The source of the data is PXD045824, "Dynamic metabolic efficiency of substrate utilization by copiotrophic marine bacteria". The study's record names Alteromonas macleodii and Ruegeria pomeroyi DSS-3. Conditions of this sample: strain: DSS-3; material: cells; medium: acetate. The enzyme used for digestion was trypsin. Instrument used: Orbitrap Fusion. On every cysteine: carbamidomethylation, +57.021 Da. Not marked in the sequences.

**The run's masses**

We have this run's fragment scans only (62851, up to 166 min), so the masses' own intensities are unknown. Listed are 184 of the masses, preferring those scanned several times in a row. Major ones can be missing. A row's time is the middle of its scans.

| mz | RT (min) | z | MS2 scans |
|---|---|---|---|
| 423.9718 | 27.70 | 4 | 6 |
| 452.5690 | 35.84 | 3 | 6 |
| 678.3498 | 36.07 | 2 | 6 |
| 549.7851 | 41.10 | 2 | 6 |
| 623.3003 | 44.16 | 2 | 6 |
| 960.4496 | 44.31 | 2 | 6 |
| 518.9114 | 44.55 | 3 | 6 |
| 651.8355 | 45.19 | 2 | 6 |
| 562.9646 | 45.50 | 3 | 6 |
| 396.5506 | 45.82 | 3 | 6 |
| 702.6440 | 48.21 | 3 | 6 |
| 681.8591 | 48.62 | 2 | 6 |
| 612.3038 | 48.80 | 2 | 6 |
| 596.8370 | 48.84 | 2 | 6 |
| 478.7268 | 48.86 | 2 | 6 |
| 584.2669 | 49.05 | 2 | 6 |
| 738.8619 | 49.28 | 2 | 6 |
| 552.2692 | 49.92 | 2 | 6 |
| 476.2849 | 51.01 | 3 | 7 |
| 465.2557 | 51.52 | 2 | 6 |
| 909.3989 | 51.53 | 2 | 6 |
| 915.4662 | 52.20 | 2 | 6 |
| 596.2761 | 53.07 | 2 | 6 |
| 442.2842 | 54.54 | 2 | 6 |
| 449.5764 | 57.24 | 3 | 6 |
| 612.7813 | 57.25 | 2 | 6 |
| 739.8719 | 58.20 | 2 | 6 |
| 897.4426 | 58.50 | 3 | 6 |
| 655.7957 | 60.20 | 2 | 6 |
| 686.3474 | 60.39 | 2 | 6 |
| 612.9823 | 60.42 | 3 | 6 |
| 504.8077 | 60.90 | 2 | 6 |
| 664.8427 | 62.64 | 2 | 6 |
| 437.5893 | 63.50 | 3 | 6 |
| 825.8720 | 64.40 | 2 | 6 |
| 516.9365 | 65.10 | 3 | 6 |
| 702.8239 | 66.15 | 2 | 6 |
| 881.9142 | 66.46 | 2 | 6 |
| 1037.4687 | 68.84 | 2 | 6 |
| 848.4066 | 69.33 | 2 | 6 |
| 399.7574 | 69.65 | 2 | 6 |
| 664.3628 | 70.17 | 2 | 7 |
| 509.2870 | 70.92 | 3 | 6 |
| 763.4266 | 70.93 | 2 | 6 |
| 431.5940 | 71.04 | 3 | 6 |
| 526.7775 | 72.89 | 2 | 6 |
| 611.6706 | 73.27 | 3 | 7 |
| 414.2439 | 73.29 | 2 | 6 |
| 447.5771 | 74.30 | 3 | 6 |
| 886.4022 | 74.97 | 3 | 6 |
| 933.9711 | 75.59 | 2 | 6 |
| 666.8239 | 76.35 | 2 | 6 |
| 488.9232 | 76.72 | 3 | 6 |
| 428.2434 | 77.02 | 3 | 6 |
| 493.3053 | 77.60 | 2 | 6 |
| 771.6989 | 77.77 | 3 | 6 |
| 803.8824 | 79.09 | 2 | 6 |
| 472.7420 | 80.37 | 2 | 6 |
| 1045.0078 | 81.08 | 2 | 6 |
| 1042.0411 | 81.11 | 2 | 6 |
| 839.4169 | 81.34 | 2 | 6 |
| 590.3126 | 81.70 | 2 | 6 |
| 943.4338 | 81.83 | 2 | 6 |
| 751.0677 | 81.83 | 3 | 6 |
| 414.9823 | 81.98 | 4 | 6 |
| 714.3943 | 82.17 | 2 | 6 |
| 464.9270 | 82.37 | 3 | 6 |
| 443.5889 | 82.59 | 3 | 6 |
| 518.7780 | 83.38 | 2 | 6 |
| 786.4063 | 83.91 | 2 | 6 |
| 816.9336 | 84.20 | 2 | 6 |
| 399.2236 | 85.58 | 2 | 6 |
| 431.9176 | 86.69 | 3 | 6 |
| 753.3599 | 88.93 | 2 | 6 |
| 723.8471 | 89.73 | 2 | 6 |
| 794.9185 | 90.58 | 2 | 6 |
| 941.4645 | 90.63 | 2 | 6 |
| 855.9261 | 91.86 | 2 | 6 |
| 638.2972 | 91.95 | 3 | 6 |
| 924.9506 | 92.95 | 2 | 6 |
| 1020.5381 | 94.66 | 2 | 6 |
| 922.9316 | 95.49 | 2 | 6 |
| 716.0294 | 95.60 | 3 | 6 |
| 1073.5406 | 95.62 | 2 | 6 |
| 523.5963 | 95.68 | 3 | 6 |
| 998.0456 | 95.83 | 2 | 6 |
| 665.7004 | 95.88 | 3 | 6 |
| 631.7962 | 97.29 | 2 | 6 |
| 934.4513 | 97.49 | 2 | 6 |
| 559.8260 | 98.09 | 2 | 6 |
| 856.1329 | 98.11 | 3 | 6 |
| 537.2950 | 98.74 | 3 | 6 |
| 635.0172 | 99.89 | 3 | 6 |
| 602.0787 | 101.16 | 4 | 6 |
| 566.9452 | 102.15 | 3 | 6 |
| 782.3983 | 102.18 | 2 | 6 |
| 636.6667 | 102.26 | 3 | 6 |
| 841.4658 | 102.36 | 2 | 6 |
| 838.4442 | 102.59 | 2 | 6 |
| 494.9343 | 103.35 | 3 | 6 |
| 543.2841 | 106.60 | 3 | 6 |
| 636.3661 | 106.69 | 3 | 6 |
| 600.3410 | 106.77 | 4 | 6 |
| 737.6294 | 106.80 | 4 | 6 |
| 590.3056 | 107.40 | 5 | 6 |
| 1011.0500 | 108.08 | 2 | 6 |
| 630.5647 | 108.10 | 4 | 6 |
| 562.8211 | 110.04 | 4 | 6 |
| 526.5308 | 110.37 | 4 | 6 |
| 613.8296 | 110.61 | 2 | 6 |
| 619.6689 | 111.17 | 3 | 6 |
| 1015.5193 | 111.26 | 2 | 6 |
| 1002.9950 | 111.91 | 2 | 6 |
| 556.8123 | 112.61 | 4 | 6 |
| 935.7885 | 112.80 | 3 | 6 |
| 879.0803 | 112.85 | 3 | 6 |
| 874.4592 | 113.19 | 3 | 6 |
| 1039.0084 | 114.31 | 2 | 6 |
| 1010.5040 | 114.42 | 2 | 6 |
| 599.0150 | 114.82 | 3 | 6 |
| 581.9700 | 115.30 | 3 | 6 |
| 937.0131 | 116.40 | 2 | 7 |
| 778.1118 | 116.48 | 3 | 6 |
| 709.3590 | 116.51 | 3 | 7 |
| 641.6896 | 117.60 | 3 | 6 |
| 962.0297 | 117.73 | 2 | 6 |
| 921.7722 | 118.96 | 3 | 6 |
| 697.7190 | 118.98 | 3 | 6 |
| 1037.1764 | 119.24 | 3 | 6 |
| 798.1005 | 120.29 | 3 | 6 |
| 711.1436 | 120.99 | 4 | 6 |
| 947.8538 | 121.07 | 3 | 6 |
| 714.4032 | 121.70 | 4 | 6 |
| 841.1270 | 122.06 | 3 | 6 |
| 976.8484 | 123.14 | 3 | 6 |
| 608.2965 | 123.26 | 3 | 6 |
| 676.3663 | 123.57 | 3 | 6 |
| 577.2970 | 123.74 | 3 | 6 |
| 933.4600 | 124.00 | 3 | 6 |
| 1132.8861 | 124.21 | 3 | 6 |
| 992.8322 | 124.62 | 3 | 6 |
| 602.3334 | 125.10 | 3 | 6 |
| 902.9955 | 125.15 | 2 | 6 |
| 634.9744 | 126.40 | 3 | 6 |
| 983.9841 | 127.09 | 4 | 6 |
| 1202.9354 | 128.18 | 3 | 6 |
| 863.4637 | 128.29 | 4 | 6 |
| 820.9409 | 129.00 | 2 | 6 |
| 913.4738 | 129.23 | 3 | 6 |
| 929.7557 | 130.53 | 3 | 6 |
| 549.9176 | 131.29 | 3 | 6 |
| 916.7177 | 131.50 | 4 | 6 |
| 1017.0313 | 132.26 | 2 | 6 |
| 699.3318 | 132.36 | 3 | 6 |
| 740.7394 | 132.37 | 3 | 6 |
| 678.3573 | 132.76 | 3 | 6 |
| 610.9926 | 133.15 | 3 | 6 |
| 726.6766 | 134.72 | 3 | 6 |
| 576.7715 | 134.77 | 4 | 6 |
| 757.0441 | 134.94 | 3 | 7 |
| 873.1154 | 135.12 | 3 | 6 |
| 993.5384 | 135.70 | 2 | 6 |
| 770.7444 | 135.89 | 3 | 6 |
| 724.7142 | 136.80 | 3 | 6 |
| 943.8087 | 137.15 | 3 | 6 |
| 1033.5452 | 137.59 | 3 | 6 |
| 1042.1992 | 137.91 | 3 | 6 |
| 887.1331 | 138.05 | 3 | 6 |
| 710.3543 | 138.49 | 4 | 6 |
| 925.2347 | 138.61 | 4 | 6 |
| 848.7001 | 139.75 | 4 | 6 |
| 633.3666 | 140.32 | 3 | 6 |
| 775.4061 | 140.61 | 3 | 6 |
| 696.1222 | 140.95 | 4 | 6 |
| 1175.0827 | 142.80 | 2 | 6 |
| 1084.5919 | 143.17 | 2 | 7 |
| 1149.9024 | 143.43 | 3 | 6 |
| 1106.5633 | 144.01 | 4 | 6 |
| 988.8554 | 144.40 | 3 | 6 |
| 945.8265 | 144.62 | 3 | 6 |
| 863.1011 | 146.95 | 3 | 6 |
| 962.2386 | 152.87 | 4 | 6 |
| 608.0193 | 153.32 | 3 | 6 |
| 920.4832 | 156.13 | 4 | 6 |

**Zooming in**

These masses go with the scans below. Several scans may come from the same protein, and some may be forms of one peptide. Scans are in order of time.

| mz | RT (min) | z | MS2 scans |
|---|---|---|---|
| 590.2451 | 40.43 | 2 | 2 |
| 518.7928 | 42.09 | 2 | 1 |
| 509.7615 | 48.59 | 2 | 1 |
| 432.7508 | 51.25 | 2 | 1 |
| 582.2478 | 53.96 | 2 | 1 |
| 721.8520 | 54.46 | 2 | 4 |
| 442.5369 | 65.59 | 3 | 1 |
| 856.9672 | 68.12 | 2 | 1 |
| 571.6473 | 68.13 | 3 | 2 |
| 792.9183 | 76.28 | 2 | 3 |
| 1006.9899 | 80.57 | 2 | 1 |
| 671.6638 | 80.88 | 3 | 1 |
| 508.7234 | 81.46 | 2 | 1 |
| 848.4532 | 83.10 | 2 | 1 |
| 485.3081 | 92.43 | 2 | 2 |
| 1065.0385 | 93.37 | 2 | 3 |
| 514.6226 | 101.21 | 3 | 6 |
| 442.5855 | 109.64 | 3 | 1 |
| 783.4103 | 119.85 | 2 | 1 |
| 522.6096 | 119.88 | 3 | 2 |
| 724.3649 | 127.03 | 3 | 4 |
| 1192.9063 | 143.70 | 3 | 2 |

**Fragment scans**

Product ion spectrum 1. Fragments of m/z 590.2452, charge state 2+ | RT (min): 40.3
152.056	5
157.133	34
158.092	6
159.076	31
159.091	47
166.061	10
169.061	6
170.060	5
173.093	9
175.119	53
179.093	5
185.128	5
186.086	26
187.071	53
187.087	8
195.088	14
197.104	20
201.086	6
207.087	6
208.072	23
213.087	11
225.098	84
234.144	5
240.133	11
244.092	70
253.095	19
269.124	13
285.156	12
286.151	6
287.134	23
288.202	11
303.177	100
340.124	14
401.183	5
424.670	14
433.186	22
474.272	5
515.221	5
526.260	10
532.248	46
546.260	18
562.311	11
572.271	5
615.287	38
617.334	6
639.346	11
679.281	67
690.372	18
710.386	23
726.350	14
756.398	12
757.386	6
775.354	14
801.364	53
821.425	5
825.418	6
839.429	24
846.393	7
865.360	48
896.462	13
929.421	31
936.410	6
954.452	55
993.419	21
Ions assigned: y1-NH3 (158.09) | a2 (159.08) | immonium W (159.09) | b2-H2O (169.06) | y1 (175.12) | b2 (187.07) | b3 (244.09) | y2-NH3 (286.15) | y2 (303.18) | y6-CH4SO(2+) (401.18) | y6-NH3(2+) (424.67) | y6(2+) (433.19) | y4-NH3 (515.22) | y4 (532.25) | y5-CH4SO (615.29) | y5 (679.28) | y6-CH4SO (801.36) | y6 (865.36) | y8-CH4SO (929.42) | y8 (993.42)
Match: GEGAWM(ox)NDQR - 0.99
Likely co-fragmented peptide: SHDEALTYSR (2+, m/z 589.77): b2 (225.10) | b3 (340.12) | y4 (526.26) | y5 (639.35) | y6 (710.39) | y7 (839.43) | y8 (954.45)

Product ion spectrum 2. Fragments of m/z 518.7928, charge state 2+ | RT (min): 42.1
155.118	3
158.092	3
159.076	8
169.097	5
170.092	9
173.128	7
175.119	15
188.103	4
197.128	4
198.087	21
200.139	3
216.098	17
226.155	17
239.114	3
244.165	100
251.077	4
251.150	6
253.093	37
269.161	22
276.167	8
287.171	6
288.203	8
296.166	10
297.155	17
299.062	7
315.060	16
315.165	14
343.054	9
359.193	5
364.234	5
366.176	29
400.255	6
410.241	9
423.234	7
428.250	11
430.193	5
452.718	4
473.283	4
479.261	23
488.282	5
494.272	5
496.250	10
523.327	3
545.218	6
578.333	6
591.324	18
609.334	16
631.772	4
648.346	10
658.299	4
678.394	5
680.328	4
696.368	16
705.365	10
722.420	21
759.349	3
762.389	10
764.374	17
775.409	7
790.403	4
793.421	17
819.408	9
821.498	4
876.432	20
Ions assigned: a3 (188.10) | b3-H2O (198.09) | b3 (216.10) | y2-H2O (226.16) | y2 (244.17) | internal IH (251.15) | internal HD (253.09) | a4 (287.17) | y5-H2O(2+) (296.17) | b4-H2O (297.16) | b4 (315.17) | y3 (359.19) | internal IIH (364.23) | internal IHD (366.18) | a5 (400.26) | b5-H2O (410.24) | b5 (428.25) | internal IIHD (479.26) | y4 (496.25) | b6-H2O (523.33) | y5-H2O (591.32) | y5 (609.33) | b7 (678.39) | y6 (722.42) | b8-H2O (775.41) | b8 (793.42) | y7 (821.50)
Match: GGTVIIHDPK - 0.99
Likely co-fragmented peptide: GTGGGGGPAFTR (2+, m/z 517.75): b2 (159.08) | y1 (175.12) | y2 (276.17) | y3 (423.23) | y4 (494.27) | y6 (648.35) | y7 (705.37) | y8 (762.39) | y9 (819.41) | y10 (876.43)

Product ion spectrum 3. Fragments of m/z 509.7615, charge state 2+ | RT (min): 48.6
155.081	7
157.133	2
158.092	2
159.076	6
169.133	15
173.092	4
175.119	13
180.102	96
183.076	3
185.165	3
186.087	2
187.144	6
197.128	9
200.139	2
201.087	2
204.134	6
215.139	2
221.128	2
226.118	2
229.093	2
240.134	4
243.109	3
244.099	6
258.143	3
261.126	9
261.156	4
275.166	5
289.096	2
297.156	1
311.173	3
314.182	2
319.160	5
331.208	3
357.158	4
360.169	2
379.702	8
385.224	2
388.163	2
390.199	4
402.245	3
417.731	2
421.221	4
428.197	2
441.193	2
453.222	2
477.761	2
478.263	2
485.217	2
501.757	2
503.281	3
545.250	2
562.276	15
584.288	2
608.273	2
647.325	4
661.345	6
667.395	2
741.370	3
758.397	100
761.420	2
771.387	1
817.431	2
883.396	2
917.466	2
Ions assigned: y1-NH3 (158.09) | y1 (175.12) | b2-CH4SO (197.13) | b2 (261.13) | internal CAG (289.10) | y3-NH3 (314.18) | y3 (331.21) | internal PVC (357.16) | y7(2+) (379.70) | internal VCAG (388.16) | y4 (402.25) | y8-CH4SO(2+) (421.22) | internal PVCA (428.20) | y8(2+) (453.22) | precursor-CH4SO(2+) (477.76) | precursor-CH4SO(2+) isotope (478.26) | internal PVCAG (485.22) | y5-NH3 (545.25) | y5 (562.28) | internal PVCAGV (584.29) | y6 (661.35) | y7-NH3 (741.37) | y7 (758.40)
Match: LM(ox)PVCAGVR - 0.99

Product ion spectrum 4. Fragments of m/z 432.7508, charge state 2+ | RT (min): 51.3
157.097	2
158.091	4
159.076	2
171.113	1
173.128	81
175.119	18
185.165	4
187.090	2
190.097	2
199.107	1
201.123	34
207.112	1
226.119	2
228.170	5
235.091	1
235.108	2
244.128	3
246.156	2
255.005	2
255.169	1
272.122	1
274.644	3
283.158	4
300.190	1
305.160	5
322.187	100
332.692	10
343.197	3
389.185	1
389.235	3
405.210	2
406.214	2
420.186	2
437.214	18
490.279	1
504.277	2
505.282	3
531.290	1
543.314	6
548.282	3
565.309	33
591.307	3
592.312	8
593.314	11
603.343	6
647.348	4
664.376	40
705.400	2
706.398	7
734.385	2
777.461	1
Ions assigned: y1-NH3 (158.09) | a2 (173.13) | y1 (175.12) | b2 (201.12) | internal VK (228.17) | internal KD (244.13) | y4-NH3(2+) (274.64) | y4(2+) (283.16) | b3 (300.19) | y2-NH3 (305.16) | y2 (322.19) | y5(2+) (332.69) | internal VKD (343.20) | y6(2+) (389.24) | y3-NH3 (420.19) | y3 (437.21) | b5 (543.31) | y4-NH3 (548.28) | y4 (565.31) | y5-NH3 (647.35) | y5 (664.38) | y6 (777.46)
Match: SLVKDFR - 0.99

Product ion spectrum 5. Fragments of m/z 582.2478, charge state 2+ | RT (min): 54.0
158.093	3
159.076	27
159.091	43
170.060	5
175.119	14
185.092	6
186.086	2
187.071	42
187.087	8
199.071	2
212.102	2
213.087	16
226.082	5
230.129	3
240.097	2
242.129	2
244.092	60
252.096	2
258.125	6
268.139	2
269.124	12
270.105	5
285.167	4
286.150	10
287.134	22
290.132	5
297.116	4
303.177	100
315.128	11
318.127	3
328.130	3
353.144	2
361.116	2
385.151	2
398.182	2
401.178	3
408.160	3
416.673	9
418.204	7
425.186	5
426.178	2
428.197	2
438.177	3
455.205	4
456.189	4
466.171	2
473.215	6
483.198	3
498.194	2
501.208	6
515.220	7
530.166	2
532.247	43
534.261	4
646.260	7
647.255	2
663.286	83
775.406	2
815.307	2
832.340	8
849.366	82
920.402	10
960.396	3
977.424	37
Relative to scan 1, this peptide measures about 15.99 Da lighter. Shared peaks include that scan's b2, b3, y1, y2 and y4. Moved by the same mass, divided by the ion's charge: scan 1's y5 to 663.29, y6 to 849.37, y6(2+) to 425.19, y8 to 977.42.
Ions assigned: y1-NH3 (158.09) | a2 (159.08) | immonium W (159.09) | y1 (175.12) | b2 (187.07) | b3-H2O (226.08) | internal AW-CO (230.13) | b3 (244.09) | internal AW (258.13) | y2-H2O (285.17) | y2-NH3 (286.15) | a4 (287.13) | internal WM-CO (290.13) | b4-H2O (297.12) | y2 (303.18) | b4 (315.13) | internal WM (318.13) | internal MND (361.12) | y3-NH3 (401.18) | y6-NH3(2+) (416.67) | y3 (418.20) | y6(2+) (425.19) | a5 (473.22) | b5-H2O (483.20) | b5 (501.21) | y4-NH3 (515.22) | y4 (532.25) | y5-NH3 (646.26) | y5 (663.29) | y6-NH3 (832.34) | y6 (849.37) | y7 (920.40) | y8-NH3 (960.40) | y8 (977.42)
Match: GEGAWMNDQR - 0.99

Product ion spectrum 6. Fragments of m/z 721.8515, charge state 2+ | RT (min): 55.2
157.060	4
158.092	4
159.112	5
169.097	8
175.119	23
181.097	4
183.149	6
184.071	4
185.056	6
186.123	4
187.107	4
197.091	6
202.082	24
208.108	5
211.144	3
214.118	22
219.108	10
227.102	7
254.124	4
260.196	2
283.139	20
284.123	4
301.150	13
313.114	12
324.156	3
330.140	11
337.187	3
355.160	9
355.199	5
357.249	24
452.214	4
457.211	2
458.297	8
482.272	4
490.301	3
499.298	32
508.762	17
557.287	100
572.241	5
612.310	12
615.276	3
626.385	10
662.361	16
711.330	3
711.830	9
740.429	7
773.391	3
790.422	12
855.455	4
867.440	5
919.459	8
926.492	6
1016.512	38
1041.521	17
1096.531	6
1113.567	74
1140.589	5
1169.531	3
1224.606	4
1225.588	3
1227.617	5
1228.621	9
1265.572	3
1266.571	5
Ions assigned: y1-NH3 (158.09) | y1 (175.12) | internal PL-CO (183.15) | b2-H2O (184.07) | b2-NH3 (185.06) | b2 (202.08) | internal PL (211.14) | internal PE (227.10) | b3-NH3 (313.11) | internal PPE (324.16) | b3 (330.14) | internal PEQ (355.16) | internal QPPE (452.21) | y4-NH3 (482.27) | y4 (499.30) | y8(2+) (508.76) | y9(2+) (557.29) | y10-H2O(2+) (612.31) | internal PPEQY (615.28) | y5 (662.36) | y6-NH3 (773.39) | y6 (790.42) | y7 (919.46) | y8 (1016.51) | y9-NH3 (1096.53) | y9 (1113.57) | y10-NH3 (1224.61)
Match: SNQPPEQYPLNR - 0.99
Likely co-fragmented peptide: VNSVDADNPATPIK (2+, m/z 720.87): b2 (214.12) | y2 (260.20) | b3 (301.15) | y3 (357.25) | y4 (458.30) | y6 (626.39) | y7 (740.43) | y8 (855.46) | y9 (926.49) | y10 (1041.52) | y11 (1140.59) | y12 (1227.62)

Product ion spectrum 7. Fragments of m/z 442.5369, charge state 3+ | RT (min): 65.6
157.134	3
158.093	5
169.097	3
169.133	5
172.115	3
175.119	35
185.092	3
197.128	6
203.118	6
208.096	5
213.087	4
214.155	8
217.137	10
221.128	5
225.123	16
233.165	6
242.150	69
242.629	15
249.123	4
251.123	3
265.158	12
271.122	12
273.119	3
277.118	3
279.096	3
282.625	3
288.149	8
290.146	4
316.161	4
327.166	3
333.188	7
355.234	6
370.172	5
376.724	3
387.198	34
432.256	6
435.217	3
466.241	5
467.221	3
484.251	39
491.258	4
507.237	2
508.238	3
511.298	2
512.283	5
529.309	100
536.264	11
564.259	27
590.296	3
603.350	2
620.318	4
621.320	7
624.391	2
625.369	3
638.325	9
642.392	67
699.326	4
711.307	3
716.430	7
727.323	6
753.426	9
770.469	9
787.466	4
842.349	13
Ions assigned: y1-NH3 (158.09) | y1 (175.12) | y4(2+) (242.63) | b2-NH3 (271.12) | y2-NH3 (273.12) | b2 (288.15) | y2 (290.15) | y3-NH3 (370.17) | y3 (387.20) | b3 (435.22) | y4-H2O (466.24) | y4-NH3 (467.22) | y4 (484.25) | a4 (536.26) | b4 (564.26) | a5 (699.33) | b5 (727.32) | b6 (842.35)
Match: MRFEYDPPDR - 0.99

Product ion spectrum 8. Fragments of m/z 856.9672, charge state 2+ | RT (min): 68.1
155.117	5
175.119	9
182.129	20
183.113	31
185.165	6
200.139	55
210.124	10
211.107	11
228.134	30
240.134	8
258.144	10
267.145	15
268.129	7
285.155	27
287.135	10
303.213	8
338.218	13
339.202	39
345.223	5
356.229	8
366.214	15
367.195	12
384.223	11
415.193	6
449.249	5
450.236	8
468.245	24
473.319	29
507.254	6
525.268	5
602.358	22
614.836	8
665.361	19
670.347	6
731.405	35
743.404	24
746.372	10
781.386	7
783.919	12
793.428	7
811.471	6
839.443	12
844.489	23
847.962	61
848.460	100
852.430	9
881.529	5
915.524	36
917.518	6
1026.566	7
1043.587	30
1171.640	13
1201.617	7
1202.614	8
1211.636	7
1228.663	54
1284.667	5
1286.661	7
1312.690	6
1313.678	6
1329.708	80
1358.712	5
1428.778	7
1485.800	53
Ions assigned: a2 (200.14) | b2-H2O (210.12) | b2-NH3 (211.11) | b2 (228.13) | internal GVT-H2O (240.13) | internal GVT (258.14) | b3-H2O (267.15) | b3-NH3 (268.13) | b3 (285.16) | internal TGQ (287.14) | y2 (303.21) | a4 (356.23) | b4-H2O (366.21) | b4-NH3 (367.20) | b4 (384.22) | internal TGQQ (415.19) | b5-NH3 (468.25) | y4 (473.32) | b6-NH3 (525.27) | y5 (602.36) | y11(2+) (614.84) | y12(2+) (665.36) | b7 (670.35) | y6 (731.41) | y14(2+) (743.40) | b8-NH3 (781.39) | b15(2+) (783.92) | y7 (844.49) | precursor-H2O(2+) (847.96) | precursor-NH3(2+) (848.46) | y8 (915.52) | y9-NH3 (1026.57) | y9 (1043.59) | y10 (1171.64) | y11-NH3 (1211.64) | y11 (1228.66) | y12-NH3 (1312.69) | y12 (1329.71) | y13 (1428.78) | y14 (1485.80)
Match: QVGVTGQQAIEEGLRK - 0.99

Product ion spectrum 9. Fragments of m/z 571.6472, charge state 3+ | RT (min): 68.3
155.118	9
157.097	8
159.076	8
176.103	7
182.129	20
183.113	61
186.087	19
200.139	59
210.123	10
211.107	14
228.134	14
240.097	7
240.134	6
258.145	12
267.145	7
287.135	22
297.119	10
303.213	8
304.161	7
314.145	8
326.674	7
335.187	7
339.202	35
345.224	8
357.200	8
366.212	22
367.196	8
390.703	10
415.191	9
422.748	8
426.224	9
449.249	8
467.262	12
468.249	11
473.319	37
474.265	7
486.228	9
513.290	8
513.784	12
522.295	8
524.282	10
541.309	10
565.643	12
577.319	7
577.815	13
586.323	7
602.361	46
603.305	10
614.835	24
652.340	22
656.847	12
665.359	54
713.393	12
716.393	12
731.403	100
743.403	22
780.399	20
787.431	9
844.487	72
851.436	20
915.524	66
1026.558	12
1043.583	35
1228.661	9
The same neutral mass as scan 8, in a different charge state and at about the same time. Recurring here: scan 8's y6, y7, y8, y9, y11, y11(2+), y12(2+) and y14(2+).
Ions assigned: internal VG (157.10) | internal TG (159.08) | internal GQ (186.09) | a2 (200.14) | b2-H2O (210.12) | b2-NH3 (211.11) | b2 (228.13) | internal GVT-H2O (240.13) | internal GVT (258.15) | b3-H2O (267.15) | internal TGQ (287.14) | y2 (303.21) | internal GQQ (314.15) | y6-H2O(2+) (357.20) | b4-NH3 (367.20) | internal TGQQ (415.19) | y7(2+) (422.75) | b5-H2O (467.26) | b5-NH3 (468.25) | y4 (473.32) | y9-H2O(2+) (513.29) | y9-NH3(2+) (513.78) | y9(2+) (522.30) | b6-H2O (524.28) | precursor-H2O(3+) (565.64) | y10-H2O(2+) (577.32) | y10-NH3(2+) (577.82) | y10(2+) (586.32) | y5 (602.36) | y11(2+) (614.84) | b7-H2O (652.34) | y12-NH3(2+) (656.85) | y12(2+) (665.36) | y6-H2O (713.39) | y6 (731.40) | y14(2+) (743.40) | b8-H2O (780.40) | y7 (844.49) | b9-H2O (851.44) | y8 (915.52) | y9-NH3 (1026.56) | y9 (1043.58) | y11 (1228.66)
Match: QVGVTGQQAIEEGLRK - 0.99

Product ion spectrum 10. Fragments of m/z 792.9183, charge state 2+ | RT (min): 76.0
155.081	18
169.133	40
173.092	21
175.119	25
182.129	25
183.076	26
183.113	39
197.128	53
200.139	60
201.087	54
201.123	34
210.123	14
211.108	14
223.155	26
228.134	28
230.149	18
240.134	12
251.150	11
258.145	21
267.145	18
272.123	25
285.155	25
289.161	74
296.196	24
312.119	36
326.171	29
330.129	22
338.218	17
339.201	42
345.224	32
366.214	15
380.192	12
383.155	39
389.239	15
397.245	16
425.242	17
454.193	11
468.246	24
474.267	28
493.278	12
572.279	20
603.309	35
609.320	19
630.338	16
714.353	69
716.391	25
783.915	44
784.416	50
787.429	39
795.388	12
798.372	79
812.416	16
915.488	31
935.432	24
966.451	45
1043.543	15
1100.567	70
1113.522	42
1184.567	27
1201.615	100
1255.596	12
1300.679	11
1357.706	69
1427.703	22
Compared with scan 9, this peptide measures about 128.10 Da lighter. Recurring here: that scan's b2. Moved by the same mass: scan 9's y2 to 175.12 (y1 here), y4 to 345.22 (y3 here), y5 to 474.27 (y4 here), y6 to 603.31 (y5 here), y7 to 716.39 (y6 here).
Ions assigned: y1 (175.12) | internal VT-H2O (183.11) | a2 (200.14) | internal VT (201.12) | b2-H2O (210.12) | b2-NH3 (211.11) | b2 (228.13) | internal GVT-H2O (240.13) | internal GVT (258.15) | b3-H2O (267.15) | b3 (285.16) | y3 (345.22) | b4-H2O (366.21) | b5-NH3 (468.25) | y4 (474.27) | y5 (603.31) | y6 (716.39) | precursor-H2O(2+) (783.92) | precursor-H2O(2+) isotope (784.42) | y7 (787.43) | y8 (915.49) | y9 (1043.54) | y10 (1100.57) | y11 (1201.62) | y12 (1300.68) | y13 (1357.71)
Match: QVGVTGQQAIEEGLR - 0.99
Likely co-fragmented peptide: EAEAAFGNGEGYLEK (2+, m/z 792.86): b2 (201.09) | b3 (330.13) | y3 (389.24) | y5 (609.32) | y7 (795.39) | y9 (966.45) | y10 (1113.52) | y12 (1255.60)

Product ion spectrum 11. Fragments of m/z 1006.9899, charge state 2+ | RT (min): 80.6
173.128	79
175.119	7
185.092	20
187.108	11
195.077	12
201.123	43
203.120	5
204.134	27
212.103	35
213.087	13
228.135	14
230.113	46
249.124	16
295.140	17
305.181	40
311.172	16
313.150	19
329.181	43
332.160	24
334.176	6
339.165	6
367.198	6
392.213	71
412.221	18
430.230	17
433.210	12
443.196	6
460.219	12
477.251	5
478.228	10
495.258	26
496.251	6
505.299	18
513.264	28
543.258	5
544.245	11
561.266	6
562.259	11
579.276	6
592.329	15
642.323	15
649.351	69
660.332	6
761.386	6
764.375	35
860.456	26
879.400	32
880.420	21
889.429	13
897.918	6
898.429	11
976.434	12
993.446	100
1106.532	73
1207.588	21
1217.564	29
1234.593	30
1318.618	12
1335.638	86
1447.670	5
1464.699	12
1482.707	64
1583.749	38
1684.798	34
Ions assigned: a2 (173.13) | y2-NH3 (187.11) | b2 (201.12) | y2 (204.13) | internal QT-H2O (212.10) | internal VQ (228.14) | internal QT (230.11) | internal TF (249.12) | y3 (305.18) | b3-H2O (311.17) | b3 (329.18) | y4 (392.21) | b4-H2O (412.22) | b4 (430.23) | internal QTTF (478.23) | y5 (505.30) | b5-H2O (513.26) | y6 (592.33) | y7 (649.35) | b6-H2O (660.33) | b7-H2O (761.39) | y8 (764.38) | y9 (879.40) | y10 (993.45) | y11 (1106.53) | y12-NH3 (1217.56) | y12 (1234.59) | y13-NH3 (1318.62) | y13 (1335.64) | y14-H2O (1464.70) | y14 (1482.71) | y15 (1583.75) | y16 (1684.80)
Match: TVQTTFTQINDDGSLSTGK - 0.99

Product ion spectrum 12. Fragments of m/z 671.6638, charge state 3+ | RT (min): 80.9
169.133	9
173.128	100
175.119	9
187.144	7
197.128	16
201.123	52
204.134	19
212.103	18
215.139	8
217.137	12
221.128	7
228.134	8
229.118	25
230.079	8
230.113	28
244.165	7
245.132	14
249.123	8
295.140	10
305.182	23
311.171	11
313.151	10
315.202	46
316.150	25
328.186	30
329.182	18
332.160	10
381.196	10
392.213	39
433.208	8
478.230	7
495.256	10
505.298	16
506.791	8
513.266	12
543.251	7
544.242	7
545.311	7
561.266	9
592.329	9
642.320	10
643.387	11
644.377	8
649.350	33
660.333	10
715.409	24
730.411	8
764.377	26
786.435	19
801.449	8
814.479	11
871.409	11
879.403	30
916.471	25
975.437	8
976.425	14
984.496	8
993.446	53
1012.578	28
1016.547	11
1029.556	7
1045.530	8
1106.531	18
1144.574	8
The same neutral mass as scan 11, at another charge and at about the same time. The peaks in common include that scan's y4, y5, y6, y7, y8, y9, y10 and y11.
Ions assigned: a2 (173.13) | b2 (201.12) | y2 (204.13) | internal QT-H2O (212.10) | internal TF-CO (221.13) | internal VQ (228.13) | internal ND (230.08) | internal QT (230.11) | internal TF (249.12) | y3 (305.18) | b3-H2O (311.17) | b3 (329.18) | y4 (392.21) | internal QTTF (478.23) | y5 (505.30) | b5-H2O (513.27) | y6 (592.33) | y7 (649.35) | b6-H2O (660.33) | y8 (764.38) | y9 (879.40) | y10-H2O (975.44) | y10-NH3 (976.43) | y10 (993.45) | y11 (1106.53)
Match: TVQTTFTQINDDGSLSTGK - 0.99

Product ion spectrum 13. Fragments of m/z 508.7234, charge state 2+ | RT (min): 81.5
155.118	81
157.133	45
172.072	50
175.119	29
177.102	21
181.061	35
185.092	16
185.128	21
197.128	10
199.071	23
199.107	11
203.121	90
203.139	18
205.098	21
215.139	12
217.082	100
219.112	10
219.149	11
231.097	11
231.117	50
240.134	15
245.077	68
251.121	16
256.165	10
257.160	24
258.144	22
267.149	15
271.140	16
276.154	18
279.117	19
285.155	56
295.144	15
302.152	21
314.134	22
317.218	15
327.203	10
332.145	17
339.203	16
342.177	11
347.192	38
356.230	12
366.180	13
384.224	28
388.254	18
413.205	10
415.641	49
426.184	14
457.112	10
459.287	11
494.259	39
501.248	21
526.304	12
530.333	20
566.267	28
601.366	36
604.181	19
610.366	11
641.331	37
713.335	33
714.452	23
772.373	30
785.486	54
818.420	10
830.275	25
Ions assigned: a2 (217.08) | b2 (245.08) | y2-H2O (258.14) | y2 (276.15) | y3 (347.19) | internal FFA (366.18) | internal MFF (426.18) | y4 (494.26) | y5 (641.33) | y6 (772.37)
Match: DEMFFAEK - 0.99

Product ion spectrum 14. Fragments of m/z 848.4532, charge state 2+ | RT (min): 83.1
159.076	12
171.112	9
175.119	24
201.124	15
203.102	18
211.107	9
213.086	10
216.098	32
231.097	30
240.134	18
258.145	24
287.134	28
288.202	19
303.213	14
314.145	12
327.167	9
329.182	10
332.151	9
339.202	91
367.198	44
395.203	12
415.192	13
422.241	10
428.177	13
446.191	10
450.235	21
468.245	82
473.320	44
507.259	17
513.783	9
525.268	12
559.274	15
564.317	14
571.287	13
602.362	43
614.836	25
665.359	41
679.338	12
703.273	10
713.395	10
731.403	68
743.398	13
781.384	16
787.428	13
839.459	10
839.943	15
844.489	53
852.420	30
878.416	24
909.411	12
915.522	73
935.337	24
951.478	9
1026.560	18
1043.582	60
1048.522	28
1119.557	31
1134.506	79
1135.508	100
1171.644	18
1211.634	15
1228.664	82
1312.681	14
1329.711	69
Compared with scan 9, the neutral mass is about 17.03 Da lighter. The peaks in common include that scan's y6, y7, y8, y9, y11, y11(2+), y12(2+) and y14(2+). Moved by the same mass: that scan's b2 to 211.11.
Ions assigned: internal TG (159.08) | internal GL (171.11) | internal VT (201.12) | b2 (211.11) | a3 (240.13) | internal GVT (258.15) | internal TGQ (287.13) | y2 (303.21) | internal GQQ (314.15) | a4 (339.20) | b4 (367.20) | internal TGQQ (415.19) | b5-H2O (450.24) | b5 (468.25) | y4 (473.32) | b6-H2O (507.26) | y9-NH3(2+) (513.78) | b6 (525.27) | y5 (602.36) | y11(2+) (614.84) | y12(2+) (665.36) | y6-H2O (713.40) | y6 (731.40) | y14(2+) (743.40) | b8 (781.38) | precursor-NH3(2+) (839.94) | y7 (844.49) | b9 (852.42) | y8 (915.52) | y9-NH3 (1026.56) | y9 (1043.58) | y10 (1171.64) | y11-NH3 (1211.63) | y11 (1228.66) | y12-NH3 (1312.68) | y12 (1329.71)
Match: (pyro)-QVGVTGQQAIEEGLRK - 0.99
Likely co-fragmented peptide: TETNLPENDDFELR (2+, m/z 846.89): y1 (175.12) | b2 (231.10) | y2 (288.20) | b4 (446.19) | b5 (559.27) | y4 (564.32) | y5 (679.34) | y9 (1134.51)

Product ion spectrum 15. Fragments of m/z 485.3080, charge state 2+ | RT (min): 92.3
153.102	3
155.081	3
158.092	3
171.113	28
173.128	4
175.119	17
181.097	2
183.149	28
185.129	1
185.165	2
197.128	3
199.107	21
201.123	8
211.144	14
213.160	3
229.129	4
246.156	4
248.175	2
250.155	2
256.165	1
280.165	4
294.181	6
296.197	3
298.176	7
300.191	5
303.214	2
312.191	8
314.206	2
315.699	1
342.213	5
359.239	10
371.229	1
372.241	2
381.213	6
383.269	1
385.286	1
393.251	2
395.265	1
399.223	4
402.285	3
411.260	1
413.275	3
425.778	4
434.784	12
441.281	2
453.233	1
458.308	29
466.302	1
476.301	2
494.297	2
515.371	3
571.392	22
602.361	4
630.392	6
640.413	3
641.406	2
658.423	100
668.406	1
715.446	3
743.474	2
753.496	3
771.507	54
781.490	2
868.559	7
Ions assigned: y1-NH3 (158.09) | a2 (171.11) | internal LS-CO (173.13) | y1 (175.12) | b2-H2O (181.10) | internal PL-CO (183.15) | internal LA (185.13) | internal IV-CO (185.17) | b2 (199.11) | internal LS (201.12) | internal PL (211.14) | internal IV (213.16) | y2-NH3 (229.13) | y2 (246.16) | internal PLS-H2O (280.17) | b3-H2O (294.18) | internal LSI-H2O (296.20) | internal PLS (298.18) | internal SIV (300.19) | b3 (312.19) | internal LSI (314.21) | y3-NH3 (342.21) | y3 (359.24) | a4 (371.23) | b4-H2O (381.21) | b4 (399.22) | internal PLSI (411.26) | internal LSIV (413.28) | y8-H2O(2+) (425.78) | y8(2+) (434.78) | y4-NH3 (441.28) | y4 (458.31) | precursor-H2O(2+) (476.30) | b5-H2O (494.30) | y5 (571.39) | y6-H2O (640.41) | y6 (658.42) | y7-H2O (753.50) | y7 (771.51) | y8 (868.56)
Match: TPLSIVLAR - 0.99

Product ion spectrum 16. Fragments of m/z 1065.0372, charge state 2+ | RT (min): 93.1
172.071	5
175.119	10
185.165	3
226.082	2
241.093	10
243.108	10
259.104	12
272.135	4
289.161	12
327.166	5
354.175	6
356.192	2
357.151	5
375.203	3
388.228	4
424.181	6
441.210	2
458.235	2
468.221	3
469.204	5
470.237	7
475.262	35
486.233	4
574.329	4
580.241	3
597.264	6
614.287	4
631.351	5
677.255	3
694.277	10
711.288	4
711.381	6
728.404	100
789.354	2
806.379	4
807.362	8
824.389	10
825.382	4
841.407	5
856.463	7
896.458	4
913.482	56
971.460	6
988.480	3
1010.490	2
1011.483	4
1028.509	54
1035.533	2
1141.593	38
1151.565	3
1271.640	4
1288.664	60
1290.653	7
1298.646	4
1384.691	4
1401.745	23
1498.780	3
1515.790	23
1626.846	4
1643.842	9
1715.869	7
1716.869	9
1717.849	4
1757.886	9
Ions assigned: b2 (172.07) | y1 (175.12) | b3-H2O (241.09) | internal NQ (243.11) | b3 (259.10) | y2-NH3 (272.14) | y2 (289.16) | b4-H2O (354.18) | internal LNQ (356.19) | internal NQN (357.15) | internal NLF (375.20) | y3 (388.23) | y4-NH3 (458.24) | b5-H2O (468.22) | b5-NH3 (469.20) | internal LNQN (470.24) | y4 (475.26) | b5 (486.23) | y5 (574.33) | b6-NH3 (597.26) | b6 (614.29) | y6 (631.35) | y7-NH3 (711.38) | y7 (728.40) | b8-NH3 (824.39) | b8 (841.41) | y8 (856.46) | y9-NH3 (896.46) | y9 (913.48) | b9-NH3 (971.46) | b9 (988.48) | y10-H2O (1010.49) | y10-NH3 (1011.48) | y10 (1028.51) | y11 (1141.59) | y12-NH3 (1271.64) | y12 (1288.66) | y13 (1401.75) | y14 (1515.79) | y15 (1643.84) | y16 (1757.89)
Match: GNSLNQNLFIDGQPGVSVNR - 0.99

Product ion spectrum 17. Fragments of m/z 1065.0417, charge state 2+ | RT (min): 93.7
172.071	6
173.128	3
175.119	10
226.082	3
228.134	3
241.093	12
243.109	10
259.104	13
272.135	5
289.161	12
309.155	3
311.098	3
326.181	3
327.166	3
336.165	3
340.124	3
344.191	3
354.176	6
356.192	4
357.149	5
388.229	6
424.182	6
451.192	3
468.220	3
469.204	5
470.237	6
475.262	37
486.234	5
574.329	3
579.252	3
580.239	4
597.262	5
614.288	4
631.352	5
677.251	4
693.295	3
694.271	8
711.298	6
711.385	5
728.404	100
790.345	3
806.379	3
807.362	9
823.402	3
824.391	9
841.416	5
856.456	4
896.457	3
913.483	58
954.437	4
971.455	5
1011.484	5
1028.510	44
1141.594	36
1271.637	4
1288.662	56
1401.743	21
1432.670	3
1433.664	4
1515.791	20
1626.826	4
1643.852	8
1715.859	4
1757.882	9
The same precursor as scan 16. The peaks in common include that scan's y9, y10, y11, y12, y13, y14, y15 and y16.
Ions assigned: b2 (172.07) | y1 (175.12) | internal LN (228.13) | b3-H2O (241.09) | internal NQ (243.11) | b3 (259.10) | y2-NH3 (272.14) | y2 (289.16) | b4-H2O (354.18) | internal LNQ (356.19) | internal NQN (357.15) | y3 (388.23) | b5-H2O (468.22) | b5-NH3 (469.20) | internal LNQN (470.24) | y4 (475.26) | b5 (486.23) | y5 (574.33) | b6-NH3 (597.26) | b6 (614.29) | y6 (631.35) | b7-NH3 (711.30) | y7 (728.40) | b8-H2O (823.40) | b8-NH3 (824.39) | b8 (841.42) | y8 (856.46) | y9-NH3 (896.46) | y9 (913.48) | b9-NH3 (971.46) | y10-NH3 (1011.48) | y10 (1028.51) | y11 (1141.59) | y12-NH3 (1271.64) | y12 (1288.66) | y13 (1401.74) | y14 (1515.79) | y15-NH3 (1626.83) | y15 (1643.85) | y16 (1757.88)
Match: GNSLNQNLFIDGQPGVSVNR - 0.99

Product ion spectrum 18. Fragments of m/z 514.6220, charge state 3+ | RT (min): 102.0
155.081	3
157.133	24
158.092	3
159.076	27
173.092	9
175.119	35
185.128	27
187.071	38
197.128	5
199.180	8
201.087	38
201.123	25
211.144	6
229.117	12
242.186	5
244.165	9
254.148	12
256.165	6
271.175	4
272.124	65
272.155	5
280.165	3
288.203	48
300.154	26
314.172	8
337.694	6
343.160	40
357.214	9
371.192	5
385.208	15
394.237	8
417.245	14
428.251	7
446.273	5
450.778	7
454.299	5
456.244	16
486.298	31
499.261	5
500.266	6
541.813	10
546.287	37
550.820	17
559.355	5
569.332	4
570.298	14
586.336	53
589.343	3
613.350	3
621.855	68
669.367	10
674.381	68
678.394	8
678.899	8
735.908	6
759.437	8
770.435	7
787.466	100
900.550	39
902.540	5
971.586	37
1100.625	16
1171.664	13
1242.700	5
Ions assigned: internal IA-CO (157.13) | y1-NH3 (158.09) | a2 (159.08) | internal AE-CO (173.09) | y1 (175.12) | internal IA (185.13) | b2 (187.07) | internal AE (201.09) | internal DI-CO (201.12) | internal DI (229.12) | internal LK (242.19) | internal IAA (256.17) | y2-NH3 (271.18) | internal AAE (272.12) | y2 (288.20) | b3 (300.15) | internal EAI (314.17) | y5(2+) (337.69) | internal AAEA (343.16) | b4 (371.19) | internal IAAE (385.21) | y6(2+) (394.24) | y3 (417.25) | y7(2+) (450.78) | y8(2+) (486.30) | y9-H2O(2+) (541.81) | y4 (546.29) | y9(2+) (550.82) | y10(2+) (586.34) | y11(2+) (621.86) | y5 (674.38) | y12(2+) (678.39) | y12(2+) isotope (678.90) | y13(2+) (735.91) | y6-NH3 (770.44) | y6 (787.47) | y7 (900.55) | y8 (971.59) | y9 (1100.63) | y10 (1171.66) | y11 (1242.70)
Match: ADIAAEAILKEELR - 0.99

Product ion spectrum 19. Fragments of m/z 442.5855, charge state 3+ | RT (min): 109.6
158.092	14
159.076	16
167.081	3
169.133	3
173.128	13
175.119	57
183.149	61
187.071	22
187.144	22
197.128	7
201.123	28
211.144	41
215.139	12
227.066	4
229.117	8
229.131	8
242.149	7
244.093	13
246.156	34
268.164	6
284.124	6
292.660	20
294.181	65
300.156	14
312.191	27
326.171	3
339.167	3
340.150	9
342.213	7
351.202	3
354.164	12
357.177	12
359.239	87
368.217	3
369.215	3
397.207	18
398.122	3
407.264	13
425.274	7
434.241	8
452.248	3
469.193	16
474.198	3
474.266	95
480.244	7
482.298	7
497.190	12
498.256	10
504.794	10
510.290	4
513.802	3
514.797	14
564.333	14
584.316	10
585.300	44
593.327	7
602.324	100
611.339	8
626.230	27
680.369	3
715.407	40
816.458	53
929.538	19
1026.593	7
Ions assigned: y1-NH3 (158.09) | a2 (159.08) | y1 (175.12) | internal LP-CO (183.15) | b2 (187.07) | internal LT-CO (187.14) | internal LT-H2O (197.13) | internal DL-CO (201.12) | internal LP (211.14) | internal LT (215.14) | internal DL (229.12) | y2-NH3 (229.13) | internal LQ (242.15) | internal QD (244.09) | y2 (246.16) | y5-H2O(2+) (292.66) | internal PLT-H2O (294.18) | b3 (300.16) | internal PLT (312.19) | internal DLP (326.17) | y3-NH3 (342.21) | internal LQD (357.18) | y3 (359.24) | a4 (369.22) | b4 (397.21) | internal LPLT (425.27) | y4 (474.27) | a5 (482.30) | y9-H2O(2+) (504.79) | b5 (510.29) | y9(2+) (513.80) | y5-H2O (584.32) | y5-NH3 (585.30) | b6-H2O (593.33) | y5 (602.32) | b6 (611.34) | y6 (715.41) | y7 (816.46) | y8 (929.54) | y9 (1026.59)
Match: ADLPLTLQDLAR - 0.99

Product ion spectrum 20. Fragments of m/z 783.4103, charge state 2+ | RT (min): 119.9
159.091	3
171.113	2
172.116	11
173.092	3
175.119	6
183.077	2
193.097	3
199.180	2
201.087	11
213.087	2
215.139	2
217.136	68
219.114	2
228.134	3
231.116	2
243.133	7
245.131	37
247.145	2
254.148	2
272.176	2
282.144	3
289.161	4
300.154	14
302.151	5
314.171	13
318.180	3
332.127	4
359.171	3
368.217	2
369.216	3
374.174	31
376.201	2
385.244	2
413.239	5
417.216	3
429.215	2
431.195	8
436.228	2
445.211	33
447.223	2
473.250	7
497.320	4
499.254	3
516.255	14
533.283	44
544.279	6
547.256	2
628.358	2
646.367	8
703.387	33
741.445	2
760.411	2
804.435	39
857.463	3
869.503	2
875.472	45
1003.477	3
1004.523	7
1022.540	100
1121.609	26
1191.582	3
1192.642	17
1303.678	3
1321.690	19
Ions assigned: internal AV (171.11) | internal AT (173.09) | y1 (175.12) | internal EA-H2O (183.08) | internal EA (201.09) | internal IE-CO (215.14) | a2 (217.14) | internal FA (219.11) | internal IE (243.13) | b2 (245.13) | internal VF (247.15) | internal EAV-H2O (282.14) | y3 (289.16) | internal EAV (300.15) | internal PFG (302.15) | internal IEA (314.17) | internal AVF (318.18) | internal PFGG (359.17) | b3 (374.17) | internal IEAV (413.24) | a4 (417.22) | y4 (436.23) | b4 (445.21) | internal EAVF (447.22) | y5-NH3 (516.26) | y5 (533.28) | b5 (544.28) | y6 (646.37) | y7 (703.39) | y8 (804.44) | y9-H2O (857.46) | y9 (875.47) | y10-H2O (1004.52) | y10 (1022.54) | y11 (1121.61) | y12 (1192.64) | y13-H2O (1303.68) | y13 (1321.69)
Match: MIEAVFATGLPFGGR - 0.99

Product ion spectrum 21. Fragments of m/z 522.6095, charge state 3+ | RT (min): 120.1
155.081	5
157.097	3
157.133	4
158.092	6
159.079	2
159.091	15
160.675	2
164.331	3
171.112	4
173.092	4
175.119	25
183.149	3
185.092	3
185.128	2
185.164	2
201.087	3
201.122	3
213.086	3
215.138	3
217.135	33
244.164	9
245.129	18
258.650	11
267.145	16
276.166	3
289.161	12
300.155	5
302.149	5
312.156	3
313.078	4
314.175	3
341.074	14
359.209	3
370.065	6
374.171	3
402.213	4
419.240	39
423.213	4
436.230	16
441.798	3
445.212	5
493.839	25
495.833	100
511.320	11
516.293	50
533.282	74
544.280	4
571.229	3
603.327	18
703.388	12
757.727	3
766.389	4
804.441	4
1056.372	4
The same neutral mass as scan 20, in a different charge state and at about the same time. The peaks in common include scan 20's b4, b5, y1, y3, y4, y5, y7 and y8.
Ions assigned: y1-NH3 (158.09) | y1 (175.12) | a2 (217.14) | b2 (245.13) | y5(2+) (267.15) | y3 (289.16) | internal EAV (300.16) | internal PFG (302.15) | b3 (374.17) | y4 (436.23) | b4 (445.21) | y5 (533.28) | b5 (544.28) | y7 (703.39) | y8 (804.44)
Match: MIEAVFATGLPFGGR - 0.99

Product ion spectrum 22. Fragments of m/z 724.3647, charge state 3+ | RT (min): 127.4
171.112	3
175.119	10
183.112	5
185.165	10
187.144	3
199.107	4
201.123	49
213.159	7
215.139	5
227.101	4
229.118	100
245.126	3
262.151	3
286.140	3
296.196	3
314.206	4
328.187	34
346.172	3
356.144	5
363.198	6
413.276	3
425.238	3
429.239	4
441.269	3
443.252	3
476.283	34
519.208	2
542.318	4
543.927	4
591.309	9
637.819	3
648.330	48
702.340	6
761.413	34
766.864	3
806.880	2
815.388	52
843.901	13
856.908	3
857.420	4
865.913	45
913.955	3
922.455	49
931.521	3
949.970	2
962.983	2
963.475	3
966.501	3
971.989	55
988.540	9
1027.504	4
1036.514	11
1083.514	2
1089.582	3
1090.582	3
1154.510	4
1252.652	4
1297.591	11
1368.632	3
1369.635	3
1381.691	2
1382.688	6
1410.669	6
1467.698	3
Ions assigned: no assignments
Match: no reliable match

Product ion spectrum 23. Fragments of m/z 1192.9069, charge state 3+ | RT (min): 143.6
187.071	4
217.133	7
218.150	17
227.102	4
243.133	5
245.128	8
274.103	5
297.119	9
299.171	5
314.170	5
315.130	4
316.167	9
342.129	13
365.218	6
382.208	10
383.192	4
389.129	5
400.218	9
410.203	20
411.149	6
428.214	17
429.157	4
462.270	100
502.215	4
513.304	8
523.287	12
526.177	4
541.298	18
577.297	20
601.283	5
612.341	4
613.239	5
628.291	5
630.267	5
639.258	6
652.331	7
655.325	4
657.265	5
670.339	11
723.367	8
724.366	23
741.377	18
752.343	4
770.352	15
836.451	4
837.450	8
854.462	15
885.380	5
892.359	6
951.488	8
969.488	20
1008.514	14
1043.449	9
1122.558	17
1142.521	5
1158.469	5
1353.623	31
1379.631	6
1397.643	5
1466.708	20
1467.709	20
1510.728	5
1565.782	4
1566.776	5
Ions assigned: internal GE (187.07) | internal PF-CO (217.13) | y2 (218.15) | internal PE (227.10) | internal IE (243.13) | internal PF (245.13) | internal SGE (274.10) | b4-H2O (297.12) | internal AGGL (299.17) | internal IEA (314.17) | b4 (315.13) | internal PFA (316.17) | internal DPE (342.13) | y3 (365.22) | internal DSGE (389.13) | a5 (400.22) | b5-H2O (410.20) | b5 (428.21) | y4 (462.27) | a6 (513.30) | b6-H2O (523.29) | b6 (541.30) | y5 (577.30) | b7-H2O (652.33) | internal PEDSIL (655.33) | b7 (670.34) | b8-H2O (723.37) | y6 (724.37) | b8 (741.38) | b9-H2O (836.45) | y7 (837.45) | b9 (854.46) | y8 (951.49) | b10 (969.49) | y9 (1008.51) | y10 (1122.56) | y12 (1353.62) | b14-H2O (1379.63) | b14 (1397.64) | y13 (1466.71) | y13 isotope (1467.71) | b15 (1510.73) | y14 (1565.78) | y14 isotope (1566.78)
Match: EAGGLIEALDPEDSILDSGEVICANGNIFDPFAK - 0.99

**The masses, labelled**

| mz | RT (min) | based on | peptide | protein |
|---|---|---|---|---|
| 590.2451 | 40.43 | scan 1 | GEGAWM(ox)NDQR | Inositol-1-monophosphatase (Q5LP40) |
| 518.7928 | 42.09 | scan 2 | GGTVIIHDPK | Outer membrane lipoprotein carrier protein LolA, putative (Q5LMZ7) |
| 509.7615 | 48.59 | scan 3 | LM(ox)PVCAGVR | Inositol-1-monophosphatase (Q5LP40) |
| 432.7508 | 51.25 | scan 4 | SLVKDFR | Inositol-1-monophosphatase (Q5LP40) |
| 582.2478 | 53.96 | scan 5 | GEGAWMNDQR | Inositol-1-monophosphatase (Q5LP40) |
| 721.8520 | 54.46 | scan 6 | SNQPPEQYPLNR | Outer membrane lipoprotein carrier protein LolA, putative (Q5LMZ7) |
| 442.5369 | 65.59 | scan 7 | MRFEYDPPDR | Outer membrane lipoprotein carrier protein LolA, putative (Q5LMZ7) |
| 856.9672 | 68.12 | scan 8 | QVGVTGQQAIEEGLRK | Uncharacterized protein (Q5LSG6) |
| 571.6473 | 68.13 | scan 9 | QVGVTGQQAIEEGLRK | Uncharacterized protein (Q5LSG6) |
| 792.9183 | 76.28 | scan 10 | QVGVTGQQAIEEGLR | Uncharacterized protein (Q5LSG6) |
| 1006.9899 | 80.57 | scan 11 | TVQTTFTQINDDGSLSTGK | Outer membrane lipoprotein carrier protein LolA, putative (Q5LMZ7) |
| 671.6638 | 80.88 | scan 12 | TVQTTFTQINDDGSLSTGK | Outer membrane lipoprotein carrier protein LolA, putative (Q5LMZ7) |
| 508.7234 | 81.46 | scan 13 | DEMFFAEK | Inositol-1-monophosphatase (Q5LP40) |
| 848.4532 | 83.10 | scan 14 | (pyro)-QVGVTGQQAIEEGLRK | Uncharacterized protein (Q5LSG6) |
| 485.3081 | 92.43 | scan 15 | TPLSIVLAR | Outer membrane lipoprotein carrier protein LolA, putative (Q5LMZ7) |
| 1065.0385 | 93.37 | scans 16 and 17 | GNSLNQNLFIDGQPGVSVNR | Outer membrane lipoprotein carrier protein LolA, putative (Q5LMZ7) |
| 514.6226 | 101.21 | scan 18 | ADIAAEAILKEELR | Inositol-1-monophosphatase (Q5LP40) |
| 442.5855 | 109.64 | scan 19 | ADLPLTLQDLAR | Inositol-1-monophosphatase (Q5LP40) |
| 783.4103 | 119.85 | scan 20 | MIEAVFATGLPFGGR | Inositol-1-monophosphatase (Q5LP40) |
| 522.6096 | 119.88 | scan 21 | MIEAVFATGLPFGGR | Inositol-1-monophosphatase (Q5LP40) |
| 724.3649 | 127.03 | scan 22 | not assigned | - |
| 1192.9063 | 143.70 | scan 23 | EAGGLIEALDPEDSILDSGEVICANGNIFDPFAK | Inositol-1-monophosphatase (Q5LP40) |

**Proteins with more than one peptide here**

- Scans 1, 3, 4, 5, 13, 18, 19, 20, 21 and 23: 8 peptides of Inositol-1-monophosphatase (SPO3012, Q5LP40). These scans cover residues 20-26, 45-58, 124-141, 150-185 and 224-257 of its 261 residues.
- Scans 2, 6, 7, 11, 12, 15, 16 and 17: 6 peptides of Outer membrane lipoprotein carrier protein LolA, putative (SPO3415, Q5LMZ7). These scans cover residues 37-55, 64-73, 80-110 and 179-198 of its 198 residues.
- Scans 8, 9, 10 and 14: 2 peptides of Uncharacterized protein (SPO1802, Q5LSG6). These scans cover residues 23-38 of its 73 residues.